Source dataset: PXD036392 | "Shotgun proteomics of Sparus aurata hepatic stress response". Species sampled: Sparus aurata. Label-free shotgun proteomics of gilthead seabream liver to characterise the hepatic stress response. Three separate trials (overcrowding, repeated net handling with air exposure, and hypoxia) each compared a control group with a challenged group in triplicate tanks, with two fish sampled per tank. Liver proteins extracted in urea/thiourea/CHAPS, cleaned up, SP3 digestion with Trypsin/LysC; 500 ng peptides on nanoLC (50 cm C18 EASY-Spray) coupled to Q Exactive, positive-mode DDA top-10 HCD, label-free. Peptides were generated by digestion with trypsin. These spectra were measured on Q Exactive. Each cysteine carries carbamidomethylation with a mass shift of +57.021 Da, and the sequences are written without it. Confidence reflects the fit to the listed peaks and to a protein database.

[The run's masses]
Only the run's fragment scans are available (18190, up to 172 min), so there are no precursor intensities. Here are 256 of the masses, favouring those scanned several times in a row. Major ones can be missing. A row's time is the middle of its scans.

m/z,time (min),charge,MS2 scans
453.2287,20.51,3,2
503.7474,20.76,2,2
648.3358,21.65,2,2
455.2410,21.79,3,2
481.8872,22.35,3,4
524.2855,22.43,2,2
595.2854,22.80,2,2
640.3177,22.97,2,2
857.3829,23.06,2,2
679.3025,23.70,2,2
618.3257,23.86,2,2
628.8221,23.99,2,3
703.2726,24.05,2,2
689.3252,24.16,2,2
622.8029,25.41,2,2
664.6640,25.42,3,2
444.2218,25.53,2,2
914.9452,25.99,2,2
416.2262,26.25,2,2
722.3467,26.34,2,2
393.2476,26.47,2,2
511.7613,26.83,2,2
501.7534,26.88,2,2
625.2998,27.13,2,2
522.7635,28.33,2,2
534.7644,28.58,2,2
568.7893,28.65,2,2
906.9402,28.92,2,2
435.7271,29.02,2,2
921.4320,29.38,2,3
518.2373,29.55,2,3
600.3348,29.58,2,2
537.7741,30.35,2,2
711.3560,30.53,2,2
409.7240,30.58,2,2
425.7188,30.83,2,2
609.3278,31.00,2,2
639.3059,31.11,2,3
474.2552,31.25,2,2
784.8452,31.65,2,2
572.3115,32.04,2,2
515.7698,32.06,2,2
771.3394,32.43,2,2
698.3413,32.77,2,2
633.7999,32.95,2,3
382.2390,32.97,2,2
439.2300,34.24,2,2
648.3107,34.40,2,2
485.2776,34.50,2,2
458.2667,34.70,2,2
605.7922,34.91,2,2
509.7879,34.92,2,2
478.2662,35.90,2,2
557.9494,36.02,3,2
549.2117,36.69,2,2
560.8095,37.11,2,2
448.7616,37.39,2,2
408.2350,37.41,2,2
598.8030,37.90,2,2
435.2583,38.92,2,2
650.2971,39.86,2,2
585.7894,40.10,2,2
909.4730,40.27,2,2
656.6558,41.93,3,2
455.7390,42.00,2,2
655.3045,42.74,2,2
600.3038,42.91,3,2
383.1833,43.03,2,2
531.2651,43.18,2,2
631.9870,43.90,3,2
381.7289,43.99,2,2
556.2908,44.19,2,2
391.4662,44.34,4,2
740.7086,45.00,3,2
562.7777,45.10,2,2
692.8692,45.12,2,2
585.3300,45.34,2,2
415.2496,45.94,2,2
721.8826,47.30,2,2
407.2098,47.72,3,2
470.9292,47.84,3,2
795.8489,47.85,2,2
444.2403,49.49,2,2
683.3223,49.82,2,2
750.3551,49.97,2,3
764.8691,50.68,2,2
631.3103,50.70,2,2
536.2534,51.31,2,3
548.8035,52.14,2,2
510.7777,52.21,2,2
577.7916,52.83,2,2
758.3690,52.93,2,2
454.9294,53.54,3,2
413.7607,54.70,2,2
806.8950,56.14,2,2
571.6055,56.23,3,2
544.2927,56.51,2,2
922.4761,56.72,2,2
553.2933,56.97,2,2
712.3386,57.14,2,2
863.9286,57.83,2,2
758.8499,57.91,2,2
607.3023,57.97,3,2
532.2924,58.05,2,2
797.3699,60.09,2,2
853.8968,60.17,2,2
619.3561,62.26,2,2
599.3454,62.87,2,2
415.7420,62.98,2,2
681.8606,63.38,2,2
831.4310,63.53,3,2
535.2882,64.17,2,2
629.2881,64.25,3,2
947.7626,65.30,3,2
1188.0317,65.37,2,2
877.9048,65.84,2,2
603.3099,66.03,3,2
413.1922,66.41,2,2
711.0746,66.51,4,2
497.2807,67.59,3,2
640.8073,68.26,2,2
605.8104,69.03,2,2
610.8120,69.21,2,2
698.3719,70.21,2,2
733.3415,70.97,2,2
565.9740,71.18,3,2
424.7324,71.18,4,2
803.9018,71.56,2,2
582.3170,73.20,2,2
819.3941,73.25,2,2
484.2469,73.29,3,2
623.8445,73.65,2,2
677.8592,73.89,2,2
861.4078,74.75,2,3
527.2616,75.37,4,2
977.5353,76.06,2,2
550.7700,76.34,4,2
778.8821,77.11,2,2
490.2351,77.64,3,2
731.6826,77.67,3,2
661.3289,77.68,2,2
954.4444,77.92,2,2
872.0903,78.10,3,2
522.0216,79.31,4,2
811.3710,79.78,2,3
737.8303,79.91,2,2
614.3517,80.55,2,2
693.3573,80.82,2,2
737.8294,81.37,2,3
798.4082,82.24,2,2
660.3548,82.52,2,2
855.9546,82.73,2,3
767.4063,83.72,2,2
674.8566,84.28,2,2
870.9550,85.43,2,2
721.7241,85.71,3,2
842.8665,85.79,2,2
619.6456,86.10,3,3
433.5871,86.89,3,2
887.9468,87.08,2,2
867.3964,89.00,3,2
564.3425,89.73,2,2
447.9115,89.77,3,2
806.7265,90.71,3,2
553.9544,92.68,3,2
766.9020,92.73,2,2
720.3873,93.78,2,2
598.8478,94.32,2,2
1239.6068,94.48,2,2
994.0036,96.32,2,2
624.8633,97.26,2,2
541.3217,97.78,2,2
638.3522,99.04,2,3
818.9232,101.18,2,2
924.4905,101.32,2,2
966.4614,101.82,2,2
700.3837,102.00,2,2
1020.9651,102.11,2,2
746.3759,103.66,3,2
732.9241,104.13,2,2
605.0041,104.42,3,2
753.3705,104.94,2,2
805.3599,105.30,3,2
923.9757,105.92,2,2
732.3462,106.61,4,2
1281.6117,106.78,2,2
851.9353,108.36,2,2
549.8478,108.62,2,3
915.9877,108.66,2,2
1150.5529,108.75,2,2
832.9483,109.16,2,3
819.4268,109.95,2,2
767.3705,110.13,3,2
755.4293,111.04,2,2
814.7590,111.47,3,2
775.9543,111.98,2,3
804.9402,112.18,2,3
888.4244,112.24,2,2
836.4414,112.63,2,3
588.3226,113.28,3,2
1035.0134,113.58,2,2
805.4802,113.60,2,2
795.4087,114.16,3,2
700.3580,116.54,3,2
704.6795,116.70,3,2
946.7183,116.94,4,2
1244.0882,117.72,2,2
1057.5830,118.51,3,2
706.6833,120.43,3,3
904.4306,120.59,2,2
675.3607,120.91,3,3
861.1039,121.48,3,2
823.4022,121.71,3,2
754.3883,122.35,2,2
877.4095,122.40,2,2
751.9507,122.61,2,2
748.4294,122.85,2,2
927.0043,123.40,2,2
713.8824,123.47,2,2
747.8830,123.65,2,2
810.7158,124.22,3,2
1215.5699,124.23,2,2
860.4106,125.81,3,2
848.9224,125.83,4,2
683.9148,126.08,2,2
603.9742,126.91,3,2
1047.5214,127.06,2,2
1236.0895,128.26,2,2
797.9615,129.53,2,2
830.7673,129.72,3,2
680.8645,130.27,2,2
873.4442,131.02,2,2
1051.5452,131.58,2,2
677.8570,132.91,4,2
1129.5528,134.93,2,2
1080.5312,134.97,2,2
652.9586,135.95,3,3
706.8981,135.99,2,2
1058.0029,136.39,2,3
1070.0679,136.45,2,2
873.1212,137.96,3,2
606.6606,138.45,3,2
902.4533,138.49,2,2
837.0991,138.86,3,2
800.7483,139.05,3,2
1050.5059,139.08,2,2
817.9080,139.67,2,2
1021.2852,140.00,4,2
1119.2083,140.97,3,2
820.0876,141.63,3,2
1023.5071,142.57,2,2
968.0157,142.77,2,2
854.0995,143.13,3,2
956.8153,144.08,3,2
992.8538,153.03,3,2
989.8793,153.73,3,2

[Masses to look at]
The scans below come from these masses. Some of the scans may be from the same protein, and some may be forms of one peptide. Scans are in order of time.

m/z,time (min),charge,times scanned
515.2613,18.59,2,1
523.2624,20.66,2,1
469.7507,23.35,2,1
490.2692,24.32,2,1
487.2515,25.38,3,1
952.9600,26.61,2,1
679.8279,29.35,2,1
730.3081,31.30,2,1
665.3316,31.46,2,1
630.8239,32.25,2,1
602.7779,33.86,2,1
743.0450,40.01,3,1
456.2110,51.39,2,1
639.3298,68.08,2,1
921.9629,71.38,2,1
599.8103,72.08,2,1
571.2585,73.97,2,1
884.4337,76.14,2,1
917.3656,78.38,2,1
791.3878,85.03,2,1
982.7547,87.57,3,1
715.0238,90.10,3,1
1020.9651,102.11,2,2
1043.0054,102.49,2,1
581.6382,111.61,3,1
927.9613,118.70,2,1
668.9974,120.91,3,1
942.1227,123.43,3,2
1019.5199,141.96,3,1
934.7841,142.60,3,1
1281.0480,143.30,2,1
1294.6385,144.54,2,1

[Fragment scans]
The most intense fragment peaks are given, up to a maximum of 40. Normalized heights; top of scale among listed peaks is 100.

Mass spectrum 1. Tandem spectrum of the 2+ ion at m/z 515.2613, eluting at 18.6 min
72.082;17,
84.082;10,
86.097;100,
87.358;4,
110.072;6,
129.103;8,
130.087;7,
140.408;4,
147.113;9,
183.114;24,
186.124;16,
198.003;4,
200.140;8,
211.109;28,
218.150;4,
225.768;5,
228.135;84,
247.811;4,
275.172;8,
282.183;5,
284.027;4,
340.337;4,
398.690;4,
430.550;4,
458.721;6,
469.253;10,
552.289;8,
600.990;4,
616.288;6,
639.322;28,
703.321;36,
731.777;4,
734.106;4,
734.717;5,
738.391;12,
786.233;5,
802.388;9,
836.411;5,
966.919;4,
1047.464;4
Best candidate: LNVSM(+15.99)GHGAK
Estimated confidence: 99%
Labelled peaks: [(147.11, "y1+ +K"), (218.15, "y2+ +A"), (275.17, "y3+ +G"), (469.25, "y5+ +GH"), (616.29, "y6+ +M(+15.99)"), (703.32, "y7+ +S"), (802.39, "y8+ +V"), (458.72, "y9++ +N"), (228.14, "b2+ +LN"), (129.10, "y1-H2O+"), (130.09, "y1-NH3+"), (552.29, "y6-CH4SO+"), (639.32, "y7-CH4SO+"), (738.39, "y8-CH4SO+"), (211.11, "b2-NH3+"), (200.14, "a2+"), (72.08, "Imm-V"), (84.08, "Imm-K-NH3"), (86.10, "Imm-L/I"), (110.07, "Imm-H")]

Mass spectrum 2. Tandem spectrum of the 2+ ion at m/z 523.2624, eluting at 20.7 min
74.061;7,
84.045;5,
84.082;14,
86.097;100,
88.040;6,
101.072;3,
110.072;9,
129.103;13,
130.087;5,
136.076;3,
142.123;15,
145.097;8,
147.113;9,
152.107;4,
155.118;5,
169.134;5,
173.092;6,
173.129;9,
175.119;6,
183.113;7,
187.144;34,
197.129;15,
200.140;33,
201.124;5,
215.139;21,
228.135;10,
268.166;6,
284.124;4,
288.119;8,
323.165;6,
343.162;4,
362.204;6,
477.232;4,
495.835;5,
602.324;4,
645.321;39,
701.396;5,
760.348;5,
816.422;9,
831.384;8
Best candidate: ITADPADNTK
Estimated confidence: 99%
Labelled peaks: [(147.11, "y1+ +K"), (362.20, "y3+ +NT"), (477.23, "y4+ +D"), (645.32, "y6+ +PA"), (323.17, "y6++"), (760.35, "y7+ +D"), (831.38, "y8+ +A"), (215.14, "b2+ +IT"), (129.10, "y1-H2O+"), (130.09, "y1-NH3+"), (197.13, "b2-H2O+"), (268.17, "b3-H2O+"), (187.14, "a2+"), (145.10, "int. TA-CO"), (173.09, "int. TA"), (284.12, "int. ADP"), (288.12, "int. TAD"), (74.06, "Imm-T"), (84.08, "Imm-K-NH3"), (86.10, "Imm-L/I"), (88.04, "Imm-D")]

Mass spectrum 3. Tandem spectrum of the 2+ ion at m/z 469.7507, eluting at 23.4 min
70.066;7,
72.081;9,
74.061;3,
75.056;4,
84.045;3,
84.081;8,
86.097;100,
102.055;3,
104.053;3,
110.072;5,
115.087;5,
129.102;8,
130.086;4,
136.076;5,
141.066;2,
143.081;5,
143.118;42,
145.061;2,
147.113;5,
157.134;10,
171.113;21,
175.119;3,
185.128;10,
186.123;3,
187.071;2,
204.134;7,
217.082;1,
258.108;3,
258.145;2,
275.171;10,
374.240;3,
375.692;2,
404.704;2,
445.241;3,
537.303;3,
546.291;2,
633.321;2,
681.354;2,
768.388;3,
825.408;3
Best candidate: LGSGSYVAGK
Estimated confidence: 99%
Labelled peaks: [(147.11, "y1+ +K"), (204.13, "y2+ +G"), (275.17, "y3+ +A"), (374.24, "y4+ +V"), (537.30, "y5+ +Y"), (681.35, "y7+ +GS"), (768.39, "y8+ +S"), (825.41, "y9+ +G"), (171.11, "b2+ +LG"), (258.15, "b3+ +S"), (129.10, "y1-H2O+"), (130.09, "y1-NH3+"), (186.12, "y2-H2O+"), (375.69, "y8-H2O++"), (143.12, "a2+"), (145.06, "int. GS"), (72.08, "Imm-V"), (84.08, "Imm-K-NH3"), (86.10, "Imm-L/I"), (136.08, "Imm-Y")]

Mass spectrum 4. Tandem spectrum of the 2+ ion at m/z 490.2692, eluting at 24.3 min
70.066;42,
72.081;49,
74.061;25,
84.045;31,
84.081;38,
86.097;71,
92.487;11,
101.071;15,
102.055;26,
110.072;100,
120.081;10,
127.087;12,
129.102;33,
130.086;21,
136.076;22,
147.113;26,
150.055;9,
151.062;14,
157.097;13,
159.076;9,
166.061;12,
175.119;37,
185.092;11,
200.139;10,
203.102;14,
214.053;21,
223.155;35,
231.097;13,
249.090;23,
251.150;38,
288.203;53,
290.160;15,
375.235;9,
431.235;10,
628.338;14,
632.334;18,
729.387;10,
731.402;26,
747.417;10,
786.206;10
Best candidate: HLTPAGDLR
Estimated confidence: 98%
Labelled peaks: [(175.12, "y1+ +R"), (288.20, "y2+ +L"), (628.34, "y6+"), (729.39, "y7+ +T"), (251.15, "b2+ +HL"), (431.24, "b4-H2O+"), (223.16, "a2+"), (70.07, "Imm-P"), (74.06, "Imm-T"), (86.10, "Imm-L/I"), (110.07, "Imm-H")]

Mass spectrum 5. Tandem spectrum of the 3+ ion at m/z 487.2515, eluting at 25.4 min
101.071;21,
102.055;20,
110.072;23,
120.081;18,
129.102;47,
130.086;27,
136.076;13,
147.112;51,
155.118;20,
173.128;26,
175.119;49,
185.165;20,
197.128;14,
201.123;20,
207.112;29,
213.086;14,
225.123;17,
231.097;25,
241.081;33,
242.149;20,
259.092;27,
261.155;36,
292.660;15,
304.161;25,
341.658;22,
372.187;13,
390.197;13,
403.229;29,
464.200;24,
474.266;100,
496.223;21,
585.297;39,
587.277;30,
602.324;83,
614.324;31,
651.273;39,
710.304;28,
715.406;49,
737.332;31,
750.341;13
Best candidate: KEASVSLNTGGDPGK
Estimated confidence: 60%
Labelled peaks: [(147.11, "y1+ +K"), (602.32, "b6+"), (715.41, "b7+ +L"), (129.10, "y1-H2O+"), (130.09, "y1-NH3+"), (585.30, "b6-NH3+"), (292.66, "b6-H2O++"), (102.06, "Imm-E")]

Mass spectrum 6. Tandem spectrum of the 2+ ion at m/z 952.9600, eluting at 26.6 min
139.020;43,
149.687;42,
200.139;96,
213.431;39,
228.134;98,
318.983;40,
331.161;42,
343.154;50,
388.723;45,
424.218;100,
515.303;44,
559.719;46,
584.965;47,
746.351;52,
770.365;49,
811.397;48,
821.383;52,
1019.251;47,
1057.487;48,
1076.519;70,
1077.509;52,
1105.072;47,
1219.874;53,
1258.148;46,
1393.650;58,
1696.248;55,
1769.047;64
Best candidate: QVVGGASETPASPQHQPQS
Estimated confidence: 90%
Labelled peaks: [(331.16, "y3+ +PQS"), (821.38, "y7+"), (1076.52, "y10+ +PAS"), (1393.65, "y13+ +SET"), (228.13, "b2+ +QV"), (424.22, "b5-NH3+"), (811.40, "b9-H2O+"), (200.14, "a2+")]

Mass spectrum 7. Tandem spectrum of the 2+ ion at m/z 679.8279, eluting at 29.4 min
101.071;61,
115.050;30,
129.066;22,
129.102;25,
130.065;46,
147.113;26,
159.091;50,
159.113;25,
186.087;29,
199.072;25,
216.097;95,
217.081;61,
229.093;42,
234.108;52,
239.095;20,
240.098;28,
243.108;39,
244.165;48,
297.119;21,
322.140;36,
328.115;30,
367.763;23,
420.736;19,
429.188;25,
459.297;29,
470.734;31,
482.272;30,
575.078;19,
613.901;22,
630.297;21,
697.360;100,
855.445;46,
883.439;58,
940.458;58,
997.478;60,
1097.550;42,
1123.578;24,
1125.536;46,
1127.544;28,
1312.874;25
Best candidate: RPVESQWGGQQS
Estimated confidence: 99%
Labelled peaks: [(234.11, "y2+ +QS"), (482.27, "b4+"), (697.36, "b6+ +SQ"), (883.44, "b7+ +W"), (940.46, "b8+ +G"), (470.73, "b8++"), (997.48, "b9+ +G"), (1125.54, "b10+ +Q"), (216.10, "y2-H2O+"), (217.08, "y2-NH3+"), (855.45, "a7+"), (1097.55, "a10+"), (115.05, "int. GG"), (186.09, "int. GQ"), (243.11, "int. GGQ"), (429.19, "int. QWGG"), (101.07, "Imm-Q"), (159.09, "Imm-W")]

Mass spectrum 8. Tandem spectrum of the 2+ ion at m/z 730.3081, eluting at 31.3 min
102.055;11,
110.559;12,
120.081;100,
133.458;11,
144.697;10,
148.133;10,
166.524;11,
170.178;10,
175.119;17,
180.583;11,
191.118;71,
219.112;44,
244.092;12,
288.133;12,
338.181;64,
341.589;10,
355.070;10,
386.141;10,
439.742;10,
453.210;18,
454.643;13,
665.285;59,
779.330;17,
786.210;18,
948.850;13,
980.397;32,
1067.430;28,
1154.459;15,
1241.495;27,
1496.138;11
Best candidate: AFSSSSNNPDDYR
Estimated confidence: 99%
Labelled peaks: [(175.12, "y1+ +R"), (338.18, "y2+ +Y"), (453.21, "y3+ +D"), (665.29, "y5+ +PD"), (779.33, "y6+ +N"), (980.40, "y8+ +SN"), (1067.43, "y9+ +S"), (1154.46, "y10+ +S"), (1241.50, "y11+ +S"), (219.11, "b2+ +AF"), (288.13, "b3-H2O+"), (191.12, "a2+"), (120.08, "Imm-F")]

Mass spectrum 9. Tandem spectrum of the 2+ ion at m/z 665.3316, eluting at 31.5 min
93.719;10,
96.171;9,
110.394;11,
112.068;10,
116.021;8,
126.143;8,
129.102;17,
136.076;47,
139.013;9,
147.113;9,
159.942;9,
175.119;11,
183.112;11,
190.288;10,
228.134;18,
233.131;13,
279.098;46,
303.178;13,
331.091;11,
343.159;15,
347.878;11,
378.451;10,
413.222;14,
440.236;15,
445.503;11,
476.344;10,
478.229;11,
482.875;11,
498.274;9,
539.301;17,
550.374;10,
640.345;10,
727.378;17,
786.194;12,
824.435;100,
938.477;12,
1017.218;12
Best candidate: YDLNPSTVHQR
Estimated confidence: 99%
Labelled peaks: [(175.12, "y1+ +R"), (303.18, "y2+ +Q"), (440.24, "y3+ +H"), (539.30, "y4+ +V"), (640.35, "y5+ +T"), (727.38, "y6+ +S"), (824.44, "y7+ +P"), (938.48, "y8+ +N"), (279.10, "b2+ +YD"), (228.13, "int. LN"), (343.16, "int. DLN"), (136.08, "Imm-Y")]

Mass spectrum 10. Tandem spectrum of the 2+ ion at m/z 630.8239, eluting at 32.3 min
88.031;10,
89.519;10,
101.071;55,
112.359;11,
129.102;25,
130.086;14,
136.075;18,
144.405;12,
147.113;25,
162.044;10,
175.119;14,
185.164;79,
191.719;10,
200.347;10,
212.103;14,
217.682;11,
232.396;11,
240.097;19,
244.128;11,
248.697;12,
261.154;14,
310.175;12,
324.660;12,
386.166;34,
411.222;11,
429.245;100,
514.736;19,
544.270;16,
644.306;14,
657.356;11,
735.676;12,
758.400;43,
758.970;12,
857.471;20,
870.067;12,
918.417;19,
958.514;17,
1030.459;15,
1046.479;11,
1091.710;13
Best candidate: SSQTVTLDPANK
Estimated confidence: 99%
Labelled peaks: [(147.11, "y1+ +K"), (261.15, "y2+ +N"), (429.25, "y4+ +PA"), (544.27, "y5+ +D"), (657.36, "y6+ +L"), (758.40, "y7+ +T"), (857.47, "y8+ +V"), (958.51, "y9+ +T"), (129.10, "y1-H2O+"), (130.09, "y1-NH3+"), (244.13, "y2-NH3+"), (386.17, "b4-H2O+"), (101.07, "Imm-Q")]

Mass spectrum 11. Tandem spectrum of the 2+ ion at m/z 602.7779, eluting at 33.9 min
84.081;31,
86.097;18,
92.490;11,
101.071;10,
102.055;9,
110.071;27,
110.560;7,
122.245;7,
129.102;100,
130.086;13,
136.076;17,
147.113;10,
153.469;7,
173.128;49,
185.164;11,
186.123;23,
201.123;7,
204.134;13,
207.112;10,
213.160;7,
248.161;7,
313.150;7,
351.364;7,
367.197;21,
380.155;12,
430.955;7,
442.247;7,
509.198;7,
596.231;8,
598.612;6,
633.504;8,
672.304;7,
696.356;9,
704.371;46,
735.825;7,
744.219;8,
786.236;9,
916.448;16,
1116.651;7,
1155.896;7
Best candidate: (+42.01)-AEHESLEYGK
Estimated confidence: 99%
Labelled peaks: [(147.11, "y1+ +K"), (204.13, "y2+ +G"), (367.20, "y3+ +Y"), (696.36, "y6+ +SLE"), (380.16, "b3+ +(+42.01)-AEH"), (509.20, "b4+ +E"), (596.23, "b5+ +S"), (129.10, "y1-H2O+"), (130.09, "y1-NH3+"), (186.12, "y2-H2O+"), (84.08, "Imm-K-NH3"), (86.10, "Imm-L/I"), (102.06, "Imm-E"), (110.07, "Imm-H"), (136.08, "Imm-Y")]

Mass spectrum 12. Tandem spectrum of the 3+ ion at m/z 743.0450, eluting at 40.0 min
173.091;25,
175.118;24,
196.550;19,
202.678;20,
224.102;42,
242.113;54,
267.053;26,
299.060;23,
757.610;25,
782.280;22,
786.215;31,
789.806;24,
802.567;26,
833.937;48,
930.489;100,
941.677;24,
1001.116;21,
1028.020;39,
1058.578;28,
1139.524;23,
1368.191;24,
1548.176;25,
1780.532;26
Best candidate: ATSVSDPSPAQQKPETDTVLR
Estimated confidence: 90%
Labelled peaks: [(175.12, "y1+ +R"), (930.49, "y8+"), (1058.58, "y9+ +K"), (833.94, "y15++"), (1028.02, "y19++"), (173.09, "b2+ +AT"), (242.11, "b3-H2O+")]

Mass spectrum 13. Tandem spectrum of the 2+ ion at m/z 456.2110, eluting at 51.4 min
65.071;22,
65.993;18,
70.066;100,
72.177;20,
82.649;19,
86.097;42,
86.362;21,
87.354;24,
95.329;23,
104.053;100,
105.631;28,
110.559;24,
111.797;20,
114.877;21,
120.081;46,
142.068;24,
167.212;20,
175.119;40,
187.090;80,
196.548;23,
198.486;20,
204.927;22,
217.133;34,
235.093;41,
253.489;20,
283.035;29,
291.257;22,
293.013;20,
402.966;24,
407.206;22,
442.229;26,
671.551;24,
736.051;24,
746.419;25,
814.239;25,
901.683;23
Best candidate: unidentified

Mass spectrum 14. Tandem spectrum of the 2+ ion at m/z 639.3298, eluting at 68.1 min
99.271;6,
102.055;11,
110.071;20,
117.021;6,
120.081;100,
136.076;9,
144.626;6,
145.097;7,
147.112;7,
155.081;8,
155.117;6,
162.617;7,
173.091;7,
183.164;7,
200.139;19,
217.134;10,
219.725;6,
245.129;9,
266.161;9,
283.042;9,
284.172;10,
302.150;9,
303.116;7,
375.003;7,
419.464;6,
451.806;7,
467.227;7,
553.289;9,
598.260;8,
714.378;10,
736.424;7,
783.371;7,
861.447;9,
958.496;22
Best candidate: ATFPFSEHLTK
Estimated confidence: 99%
Labelled peaks: [(147.11, "y1+ +K"), (714.38, "y6+"), (861.45, "y7+ +F"), (958.50, "y8+ +P"), (553.29, "y9++ +F"), (173.09, "b2+ +AT"), (155.08, "b2-H2O+"), (302.15, "b3-H2O+"), (145.10, "a2+"), (217.13, "int. FP-CO"), (245.13, "int. FP"), (467.23, "int. SEHL"), (598.26, "int. PFSEH"), (102.06, "Imm-E"), (110.07, "Imm-H"), (120.08, "Imm-F")]

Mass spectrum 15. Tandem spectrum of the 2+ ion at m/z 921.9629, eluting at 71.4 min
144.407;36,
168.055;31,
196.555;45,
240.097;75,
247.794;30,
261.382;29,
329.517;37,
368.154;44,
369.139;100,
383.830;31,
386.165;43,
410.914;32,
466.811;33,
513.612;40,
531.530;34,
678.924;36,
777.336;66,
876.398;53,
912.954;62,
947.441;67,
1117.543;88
Best candidate: QQEILNGIAVTDENGNK
Estimated confidence: 90%
Labelled peaks: [(777.34, "y7+"), (876.40, "y8+ +V"), (947.44, "y9+ +A"), (1117.54, "y11+ +GI"), (386.17, "b3+ +QQE"), (240.10, "b2-NH3+"), (368.15, "b3-H2O+"), (369.14, "b3-NH3+"), (912.95, "precursor-H2O++")]

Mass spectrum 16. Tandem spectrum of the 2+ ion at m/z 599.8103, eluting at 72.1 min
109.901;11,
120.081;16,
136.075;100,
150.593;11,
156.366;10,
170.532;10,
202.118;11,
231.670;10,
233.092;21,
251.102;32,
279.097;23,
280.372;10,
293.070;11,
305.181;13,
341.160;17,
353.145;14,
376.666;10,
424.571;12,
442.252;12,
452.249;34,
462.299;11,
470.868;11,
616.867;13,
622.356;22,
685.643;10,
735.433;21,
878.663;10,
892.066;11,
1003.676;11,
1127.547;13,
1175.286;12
Best candidate: YDGQIAVFGTK
Estimated confidence: 99%
Labelled peaks: [(305.18, "y3+ +GTK"), (452.25, "y4+ +F"), (622.36, "y6+ +AV"), (735.43, "y7+ +I"), (279.10, "b2+ +YD"), (251.10, "a2+"), (120.08, "Imm-F"), (136.08, "Imm-Y")]

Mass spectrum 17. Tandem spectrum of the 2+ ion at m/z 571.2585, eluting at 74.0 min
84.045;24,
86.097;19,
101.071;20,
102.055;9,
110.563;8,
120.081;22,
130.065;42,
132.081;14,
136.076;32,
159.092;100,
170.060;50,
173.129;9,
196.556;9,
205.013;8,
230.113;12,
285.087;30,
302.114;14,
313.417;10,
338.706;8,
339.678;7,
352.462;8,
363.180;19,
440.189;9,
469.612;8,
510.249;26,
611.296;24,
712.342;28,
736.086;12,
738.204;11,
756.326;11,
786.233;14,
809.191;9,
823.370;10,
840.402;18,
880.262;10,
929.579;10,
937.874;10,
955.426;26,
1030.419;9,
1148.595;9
Best candidate: WDQTTFMGR
Estimated confidence: 99%
Labelled peaks: [(363.18, "y3+ +MGR"), (510.25, "y4+ +F"), (611.30, "y5+ +T"), (712.34, "y6+ +T"), (840.40, "y7+ +Q"), (955.43, "y8+ +D"), (302.11, "b2+ +WD"), (823.37, "y7-NH3+"), (84.05, "Imm-Q-NH3"), (101.07, "Imm-Q"), (120.08, "Imm-F"), (159.09, "Imm-W")]

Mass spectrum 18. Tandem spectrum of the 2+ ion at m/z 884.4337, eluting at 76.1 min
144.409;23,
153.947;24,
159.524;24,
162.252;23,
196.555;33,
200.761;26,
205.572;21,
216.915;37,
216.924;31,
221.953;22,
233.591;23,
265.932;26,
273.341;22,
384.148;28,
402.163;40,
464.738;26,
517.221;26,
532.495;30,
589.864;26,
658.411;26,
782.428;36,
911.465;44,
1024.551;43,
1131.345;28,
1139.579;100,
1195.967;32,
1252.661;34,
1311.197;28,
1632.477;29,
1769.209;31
Best candidate: (+42.01)-ASNSNIDIEGATQHLR
Estimated confidence: 90%
Labelled peaks: [(782.43, "y7+"), (911.47, "y8+ +E"), (1024.55, "y9+ +I"), (1139.58, "y10+ +D"), (1252.66, "y11+ +I"), (402.16, "b4+"), (384.15, "b4-H2O+")]

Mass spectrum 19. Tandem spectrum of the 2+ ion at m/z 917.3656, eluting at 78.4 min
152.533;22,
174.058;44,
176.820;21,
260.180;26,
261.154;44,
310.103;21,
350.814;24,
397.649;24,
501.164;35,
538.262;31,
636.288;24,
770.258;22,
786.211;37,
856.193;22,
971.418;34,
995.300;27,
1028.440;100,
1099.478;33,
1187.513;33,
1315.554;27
Best candidate: (+42.01)-MEDTESAGGNFDGGYNK
Estimated confidence: 90%
Labelled peaks: [(261.15, "y2+ +NK"), (538.26, "y5+ +GGY"), (971.42, "y9+"), (1028.44, "y10+ +G"), (1099.48, "y11+ +A"), (1315.55, "y13+ +ES"), (174.06, "b1+ +(+42.01)-M"), (501.16, "b4-H2O+")]

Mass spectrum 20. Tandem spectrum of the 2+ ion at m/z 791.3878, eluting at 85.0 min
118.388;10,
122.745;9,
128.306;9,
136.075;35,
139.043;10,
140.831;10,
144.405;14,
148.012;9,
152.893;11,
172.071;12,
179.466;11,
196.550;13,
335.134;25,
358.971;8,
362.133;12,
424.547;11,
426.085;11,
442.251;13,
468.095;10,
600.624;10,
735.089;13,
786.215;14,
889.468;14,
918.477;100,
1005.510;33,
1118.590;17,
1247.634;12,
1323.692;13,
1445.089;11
Best candidate: NGYELSPAAAANFTR
Estimated confidence: 90%
Labelled peaks: [(918.48, "y9+"), (1005.51, "y10+ +S"), (1118.59, "y11+ +L"), (1247.63, "y12+ +E"), (172.07, "b2+ +NG"), (335.13, "b3+ +Y"), (136.08, "Imm-Y")]

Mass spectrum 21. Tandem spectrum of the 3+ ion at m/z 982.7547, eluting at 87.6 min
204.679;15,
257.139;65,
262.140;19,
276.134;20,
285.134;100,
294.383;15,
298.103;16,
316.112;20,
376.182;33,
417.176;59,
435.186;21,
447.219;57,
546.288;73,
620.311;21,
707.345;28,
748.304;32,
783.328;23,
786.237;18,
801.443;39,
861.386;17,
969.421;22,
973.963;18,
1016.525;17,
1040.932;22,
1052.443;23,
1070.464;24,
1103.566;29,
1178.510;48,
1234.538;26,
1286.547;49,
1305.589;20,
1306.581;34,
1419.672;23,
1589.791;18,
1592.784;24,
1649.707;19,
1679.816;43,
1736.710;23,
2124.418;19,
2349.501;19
Best candidate: EEGFQPGGASLHSMMTPHGPDAECFEK
Estimated confidence: 90%
Labelled peaks: [(783.33, "y6+"), (1052.44, "y9+ +GPD"), (1286.55, "y11+ +PH"), (1649.71, "y14+ +MMT"), (1736.71, "y15+ +S"), (1178.51, "y22++"), (316.11, "b3+ +EEG"), (298.10, "b3-H2O+")]
Another precursor seems to contribute: HFSGFGDISTNAAIVANDK, charge 2, m/z 982.48; its peaks: y2+ 262.14, b2+ 285.13, y3+ 376.18, y4+ 447.22, y5+ 546.29, b7+ 748.30, y8+ 801.44, b8+ 861.39, y11+ 1103.57, b13+ 1305.59, y16+ 1592.78, y17+ 1679.82

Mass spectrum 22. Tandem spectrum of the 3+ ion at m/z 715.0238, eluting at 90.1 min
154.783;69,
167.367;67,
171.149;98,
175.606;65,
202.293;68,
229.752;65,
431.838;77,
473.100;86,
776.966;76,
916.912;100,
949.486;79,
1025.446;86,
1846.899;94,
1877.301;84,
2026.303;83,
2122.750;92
Best candidate: unidentified

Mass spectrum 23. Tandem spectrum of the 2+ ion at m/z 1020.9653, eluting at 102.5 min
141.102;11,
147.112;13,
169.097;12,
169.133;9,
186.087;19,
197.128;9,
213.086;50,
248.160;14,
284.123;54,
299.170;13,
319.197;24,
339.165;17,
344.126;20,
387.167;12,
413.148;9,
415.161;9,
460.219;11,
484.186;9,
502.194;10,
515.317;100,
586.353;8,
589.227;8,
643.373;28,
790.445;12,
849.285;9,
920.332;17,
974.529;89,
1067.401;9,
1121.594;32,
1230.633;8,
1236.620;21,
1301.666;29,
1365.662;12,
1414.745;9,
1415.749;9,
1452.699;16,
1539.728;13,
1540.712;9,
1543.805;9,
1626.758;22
Best candidate: APDMSSSEDFPSFGAPVATK
Estimated confidence: 99%
Labelled peaks: [(147.11, "y1+ +K"), (248.16, "y2+ +T"), (319.20, "y3+ +A"), (515.32, "y5+ +PV"), (586.35, "y6+ +A"), (643.37, "y7+ +G"), (790.45, "y8+ +F"), (974.53, "y10+ +PS"), (1121.59, "y11+ +F"), (1236.62, "y12+ +D"), (1365.66, "y13+ +E"), (1452.70, "y14+ +S"), (1539.73, "y15+ +S"), (1626.76, "y16+ +S"), (169.10, "b2+ +AP"), (284.12, "b3+ +D"), (415.16, "b4+ +M"), (502.19, "b5+ +S"), (589.23, "b6+ +S"), (920.33, "b9+ +SED"), (1067.40, "b10+ +F"), (484.19, "b5-H2O+"), (141.10, "a2+"), (387.17, "a4+"), (169.13, "int. PV-CO"), (197.13, "int. PV"), (213.09, "int. PD"), (344.13, "int. PDM"), (460.22, "int. PSFGA")]
Another precursor seems to contribute: ANLEAQIAEAEERGELAVK, charge 2, m/z 1021.03; its peaks: b2+ 186.09, b3+ 299.17, y11+ 1230.63, y12+ 1301.67, y13+ 1414.75

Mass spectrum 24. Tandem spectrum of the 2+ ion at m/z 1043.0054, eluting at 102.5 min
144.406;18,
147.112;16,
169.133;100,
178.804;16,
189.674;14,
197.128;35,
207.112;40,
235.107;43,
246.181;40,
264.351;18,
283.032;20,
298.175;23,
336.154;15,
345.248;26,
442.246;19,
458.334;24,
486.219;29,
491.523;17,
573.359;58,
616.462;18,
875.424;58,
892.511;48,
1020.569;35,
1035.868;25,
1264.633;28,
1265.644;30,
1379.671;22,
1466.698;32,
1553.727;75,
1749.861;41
Best candidate: AYTPVSSDEDQGYVDLVVK
Estimated confidence: 99%
Labelled peaks: [(147.11, "y1+ +K"), (246.18, "y2+ +V"), (345.25, "y3+ +V"), (458.33, "y4+ +L"), (573.36, "y5+ +D"), (892.51, "y8+ +GYV"), (1020.57, "y9+ +Q"), (1264.63, "y11+ +ED"), (1379.67, "y12+ +D"), (1466.70, "y13+ +S"), (1553.73, "y14+ +S"), (1749.86, "y16+ +PV"), (875.42, "y16++"), (235.11, "b2+ +AY"), (336.15, "b3+ +T"), (207.11, "a2+"), (169.13, "int. PV-CO"), (197.13, "int. PV"), (298.18, "int. TPV"), (486.22, "int. PVSSD"), (1265.64, "y11+ isotope")]

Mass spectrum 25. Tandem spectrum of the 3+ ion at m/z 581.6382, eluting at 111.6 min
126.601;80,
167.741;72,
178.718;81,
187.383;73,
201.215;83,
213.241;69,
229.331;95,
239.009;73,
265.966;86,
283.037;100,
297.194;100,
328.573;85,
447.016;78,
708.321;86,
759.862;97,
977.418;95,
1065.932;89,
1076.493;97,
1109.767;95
Best candidate: VLLQNVVSGMEHNFR
Estimated confidence: 60%
Labelled peaks: [(977.42, "y8+"), (1076.49, "y9+ +V")]

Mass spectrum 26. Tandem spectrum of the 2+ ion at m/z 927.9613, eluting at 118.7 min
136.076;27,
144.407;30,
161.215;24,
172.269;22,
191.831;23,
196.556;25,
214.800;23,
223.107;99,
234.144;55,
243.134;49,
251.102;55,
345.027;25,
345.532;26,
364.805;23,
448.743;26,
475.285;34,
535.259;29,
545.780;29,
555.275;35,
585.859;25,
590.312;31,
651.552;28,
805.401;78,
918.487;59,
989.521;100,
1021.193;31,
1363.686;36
Best candidate: SYLEMEIALSQDQISK
Estimated confidence: 90%
Labelled peaks: [(234.14, "y2+ +SK"), (475.29, "y4+ +QI"), (590.31, "y5+ +D"), (805.40, "y7+ +SQ"), (918.49, "y8+ +L"), (989.52, "y9+ +A"), (251.10, "b2+ +SY"), (223.11, "a2+"), (243.13, "int. LE"), (136.08, "Imm-Y")]

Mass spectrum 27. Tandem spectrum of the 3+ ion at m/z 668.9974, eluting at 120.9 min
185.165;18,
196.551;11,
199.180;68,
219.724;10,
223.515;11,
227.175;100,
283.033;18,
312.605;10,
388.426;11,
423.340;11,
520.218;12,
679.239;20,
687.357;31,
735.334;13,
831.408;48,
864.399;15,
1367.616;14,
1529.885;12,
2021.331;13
Best candidate: ILVPGMYDDVAPLTDEEK
Estimated confidence: 60%
Labelled peaks: [(520.22, "y4+"), (831.41, "y7+ +PLT"), (227.18, "b2+ +IL"), (199.18, "a2+"), (679.24, "int. PGMYDD")]

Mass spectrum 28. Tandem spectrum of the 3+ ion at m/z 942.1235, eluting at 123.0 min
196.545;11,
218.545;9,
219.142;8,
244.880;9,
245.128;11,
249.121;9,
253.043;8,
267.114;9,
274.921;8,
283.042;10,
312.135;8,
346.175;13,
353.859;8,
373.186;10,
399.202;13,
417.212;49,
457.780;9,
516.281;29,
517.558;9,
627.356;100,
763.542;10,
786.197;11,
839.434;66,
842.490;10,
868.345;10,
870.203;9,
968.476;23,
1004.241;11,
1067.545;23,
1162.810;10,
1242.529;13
Best candidate: PFTAVPSGNLTENWNEVEPDPNQLR
Estimated confidence: 90%
Labelled peaks: [(627.36, "y5+"), (839.43, "y7+ +PD"), (968.48, "y8+ +E"), (1067.55, "y9+ +V"), (245.13, "b2+ +PF"), (346.18, "b3+ +T"), (417.21, "b4+ +A"), (516.28, "b5+ +V"), (399.20, "b4-H2O+"), (249.12, "int. FT")]

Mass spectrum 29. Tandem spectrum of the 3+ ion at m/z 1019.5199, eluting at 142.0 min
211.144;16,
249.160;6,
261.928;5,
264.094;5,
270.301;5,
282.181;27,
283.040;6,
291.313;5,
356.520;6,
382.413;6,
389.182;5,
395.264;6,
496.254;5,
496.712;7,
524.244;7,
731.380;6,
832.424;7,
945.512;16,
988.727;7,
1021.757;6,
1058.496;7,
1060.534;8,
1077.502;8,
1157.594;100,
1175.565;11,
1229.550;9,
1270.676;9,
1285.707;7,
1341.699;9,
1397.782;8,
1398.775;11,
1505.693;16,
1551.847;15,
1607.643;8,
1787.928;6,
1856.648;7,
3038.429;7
Best candidate: LYPDHTYSVVSGGEPLAIPDLTWEQLR
Estimated confidence: 90%
Labelled peaks: [(731.38, "y5+"), (832.42, "y6+ +T"), (945.51, "y7+ +L"), (1060.53, "y8+ +D"), (1157.59, "y9+ +P"), (1270.68, "y10+ +I"), (1341.70, "y11+ +A"), (1551.85, "y13+ +PL"), (1175.57, "b10+"), (1505.69, "b14+"), (1058.50, "b9-H2O+"), (249.16, "a2+"), (211.14, "int. PL"), (282.18, "int. PLA"), (395.26, "int. PLAI")]

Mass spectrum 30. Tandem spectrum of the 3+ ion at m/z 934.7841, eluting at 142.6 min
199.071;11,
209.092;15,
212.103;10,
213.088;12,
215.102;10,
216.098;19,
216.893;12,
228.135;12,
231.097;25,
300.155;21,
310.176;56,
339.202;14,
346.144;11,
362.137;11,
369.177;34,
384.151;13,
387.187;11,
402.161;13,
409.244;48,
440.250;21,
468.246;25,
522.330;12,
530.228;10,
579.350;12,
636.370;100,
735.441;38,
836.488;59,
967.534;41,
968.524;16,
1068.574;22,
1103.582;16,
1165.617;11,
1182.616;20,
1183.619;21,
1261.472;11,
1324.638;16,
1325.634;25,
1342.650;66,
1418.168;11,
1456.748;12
Best candidate: GIESVTEMVDANTICNTMTVGGIVYK
Estimated confidence: 99%
Labelled peaks: [(310.18, "y2+ +YK"), (409.24, "y3+ +V"), (522.33, "y4+ +I"), (579.35, "y5+ +G"), (636.37, "y6+ +G"), (735.44, "y7+ +V"), (836.49, "y8+ +T"), (967.53, "y9+ +M"), (1068.57, "y10+ +T"), (1182.62, "y11+ +N"), (1342.65, "y12+ +C"), (300.16, "b3+ +GIE"), (387.19, "b4+ +S"), (1324.64, "y12-H2O+"), (1325.63, "y12-NH3+"), (369.18, "b4-H2O+"), (468.25, "b5-H2O+"), (213.09, "int. TE-H2O"), (215.10, "int. VD"), (216.10, "int. NT"), (228.14, "int. GGI"), (231.10, "int. TE"), (346.14, "int. MVD"), (362.14, "int. TEM"), (402.16, "int. DANT"), (1183.62, "y11+ isotope")]

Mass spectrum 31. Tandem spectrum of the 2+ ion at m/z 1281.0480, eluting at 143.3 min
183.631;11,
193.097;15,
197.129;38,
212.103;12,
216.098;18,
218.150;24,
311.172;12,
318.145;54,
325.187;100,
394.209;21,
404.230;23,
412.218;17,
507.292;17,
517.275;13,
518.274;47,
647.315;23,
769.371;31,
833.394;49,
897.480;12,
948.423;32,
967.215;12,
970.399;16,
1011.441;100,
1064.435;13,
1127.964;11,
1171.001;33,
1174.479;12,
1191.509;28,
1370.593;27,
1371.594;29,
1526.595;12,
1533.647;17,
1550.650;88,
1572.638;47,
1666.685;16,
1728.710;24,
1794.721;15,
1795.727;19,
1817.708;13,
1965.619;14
Best candidate: GYPVQSIEDPFDQDDWENWAK + a sodium ion in place of a proton (+21.982 Da) (site open)
Estimated confidence: 90%
Labelled peaks: [(218.15, "y2+ +AK"), (404.23, "y3+ +W"), (518.27, "y4+ +N"), (647.32, "y5+ +E"), (833.39, "y6+ +W"), (948.42, "y7+ +D"), (1191.51, "y9+ +QD"), (1550.65, "y12+ +PFD"), (1171.00, "y19++"), (318.15, "b3+ +GYP"), (1011.44, "b9+"), (1370.59, "b12+ +PFD"), (1728.71, "b15+ +QDD"), (1174.48, "y9-NH3+"), (1064.44, "y17-NH3++"), (193.10, "a2+"), (197.13, "int. PV"), (216.10, "int. QS"), (325.19, "int. PVQ"), (412.22, "int. PVQS"), (1371.59, "b12+ isotope")]

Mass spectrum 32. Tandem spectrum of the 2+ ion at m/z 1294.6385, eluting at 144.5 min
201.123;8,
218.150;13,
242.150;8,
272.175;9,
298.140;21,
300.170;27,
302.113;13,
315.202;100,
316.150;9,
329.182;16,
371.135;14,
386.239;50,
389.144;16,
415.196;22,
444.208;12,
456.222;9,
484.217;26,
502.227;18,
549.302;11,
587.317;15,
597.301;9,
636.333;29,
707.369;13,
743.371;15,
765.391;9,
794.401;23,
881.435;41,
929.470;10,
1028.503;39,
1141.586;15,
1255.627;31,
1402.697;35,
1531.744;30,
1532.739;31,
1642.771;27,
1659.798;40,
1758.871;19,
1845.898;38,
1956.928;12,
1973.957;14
Best candidate: IWDSLQSVQEFNLFSSASYAPAK
Estimated confidence: 99%
Labelled peaks: [(218.15, "y2+ +AK"), (315.20, "y3+ +P"), (386.24, "y4+ +A"), (549.30, "y5+ +Y"), (636.33, "y6+ +S"), (707.37, "y7+ +A"), (794.40, "y8+ +S"), (881.44, "y9+ +S"), (1028.50, "y10+ +F"), (1141.59, "y11+ +L"), (1255.63, "y12+ +N"), (1402.70, "y13+ +F"), (1531.74, "y14+ +E"), (1659.80, "y15+ +Q"), (1758.87, "y16+ +V"), (1845.90, "y17+ +S"), (1973.96, "y18+ +Q"), (300.17, "b2+ +IW"), (415.20, "b3+ +D"), (502.23, "b4+ +S"), (743.37, "b6+ +LQ"), (929.47, "b8+ +SV"), (201.12, "y2-NH3+"), (1642.77, "y15-NH3+"), (1956.93, "y18-NH3+"), (484.22, "b4-H2O+"), (597.30, "b5-H2O+"), (272.18, "a2+"), (242.15, "int. LQ"), (298.14, "int. DSL-H2O"), (302.11, "int. WD"), (316.15, "int. DSL"), (329.18, "int. SLQ"), (371.14, "int. WDS-H2O"), (389.14, "int. WDS"), (444.21, "int. DSLQ"), (1532.74, "y14+ isotope")]

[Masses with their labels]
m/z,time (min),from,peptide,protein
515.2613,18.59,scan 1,LNVSM(+15.99)GHGAK,CNDP2
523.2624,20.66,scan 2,ITADPADNTK,NADH-cytochrome b5 reductase (A0A671VNW4)
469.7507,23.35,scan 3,LGSGSYVAGK,a variant or close relative of Glutathione S-transferase rho (A0A671U177)
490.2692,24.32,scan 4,HLTPAGDLR,PITRM1
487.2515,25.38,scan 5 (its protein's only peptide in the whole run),KEASVSLNTGGDPGK (uncertain),"micall2b, if the peptide is right (rests on one peptide)"
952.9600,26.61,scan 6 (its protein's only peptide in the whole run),QVVGGASETPASPQHQPQS,retreg2 (rests on one peptide)
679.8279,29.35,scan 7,RPVESQWGGQQS,stat5a
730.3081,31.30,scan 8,AFSSSSNNPDDYR,stat5a
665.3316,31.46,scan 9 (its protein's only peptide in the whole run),YDLNPSTVHQR,Ig-like domain-containing protein (A0A671V6C9) (or a close relative) (rests on one peptide)
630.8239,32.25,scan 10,SSQTVTLDPANK,Complement C3-like (A0A671YR33)
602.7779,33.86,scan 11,(+42.01)-AEHESLEYGK,MYO1D
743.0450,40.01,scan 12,ATSVSDPSPAQQKPETDTVLR,ESYT1
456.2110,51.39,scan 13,unknown,-
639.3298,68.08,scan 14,ATFPFSEHLTK,MTTP
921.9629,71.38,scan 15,QQEILNGIAVTDENGNK,SFXN2
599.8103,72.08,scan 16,YDGQIAVFGTK,uba1
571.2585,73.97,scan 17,WDQTTFMGR,SFXN2
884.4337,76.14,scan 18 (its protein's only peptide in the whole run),(+42.01)-ASNSNIDIEGATQHLR,EDC4 (rests on one peptide)
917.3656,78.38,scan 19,(+42.01)-MEDTESAGGNFDGGYNK,C-type lectin domain family 4 member M-like (A0A671U7I0)
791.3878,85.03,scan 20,NGYELSPAAAANFTR,PSMB2
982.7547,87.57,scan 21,EEGFQPGGASLHSMMTPHGPDAECFEK,HGD
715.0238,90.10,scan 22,unknown,-
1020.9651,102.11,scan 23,APDMSSSEDFPSFGAPVATK,HDLBP
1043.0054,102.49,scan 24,AYTPVSSDEDQGYVDLVVK,NADH-cytochrome b5 reductase (A0A671VNW4)
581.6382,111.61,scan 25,VLLQNVVSGMEHNFR (uncertain),"Metalloendopeptidase (A0A671UKZ9), if the peptide is right"
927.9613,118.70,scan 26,SYLEMEIALSQDQISK,RTN1
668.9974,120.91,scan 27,ILVPGMYDDVAPLTDEEK (uncertain),"CNDP2, if the peptide is right"
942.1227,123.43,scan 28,PFTAVPSGNLTENWNEVEPDPNQLR,HGD
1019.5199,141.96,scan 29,LYPDHTYSVVSGGEPLAIPDLTWEQLR,PITRM1
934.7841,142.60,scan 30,GIESVTEMVDANTICNTMTVGGIVYK,FABP1
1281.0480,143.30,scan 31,GYPVQSIEDPFDQDDWENWAK with a sodium ion in place of a proton (+21.982 Da) (unlocalised),ENO3
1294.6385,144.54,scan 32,IWDSLQSVQEFNLFSSASYAPAK,Serotransferrin (F2YLA1)

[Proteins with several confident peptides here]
- Scans 2 and 24: 2 peptides of NADH-cytochrome b5 reductase (LOC115585987, A0A671VNW4). These scans cover residues 103-121 and 204-213 of its 311 residues.
- Scans 4 and 29: 2 peptides of Presequence protease, mitochondrial (PITRM1, A0A671YWV9). These scans cover residues 223-249 and 726-734 of its 1025 residues.
- Scans 7 and 8: 2 peptides of Signal transducer and activator of transcription (stat5a, A0A671XXQ2). These scans cover residues 539-551 and 777-788 of its 788 residues.
- Scans 15 and 17: 2 peptides of Sidoreflexin (SFXN2, A0A671XAI1). These scans cover residues 13-21 and 195-211 of its 316 residues.
- Scans 21 and 28: 2 peptides of Homogentisate 1,2-dioxygenase (HGD, A0A671WGN9). These scans cover residues 69-93 and 346-372 of its 435 residues.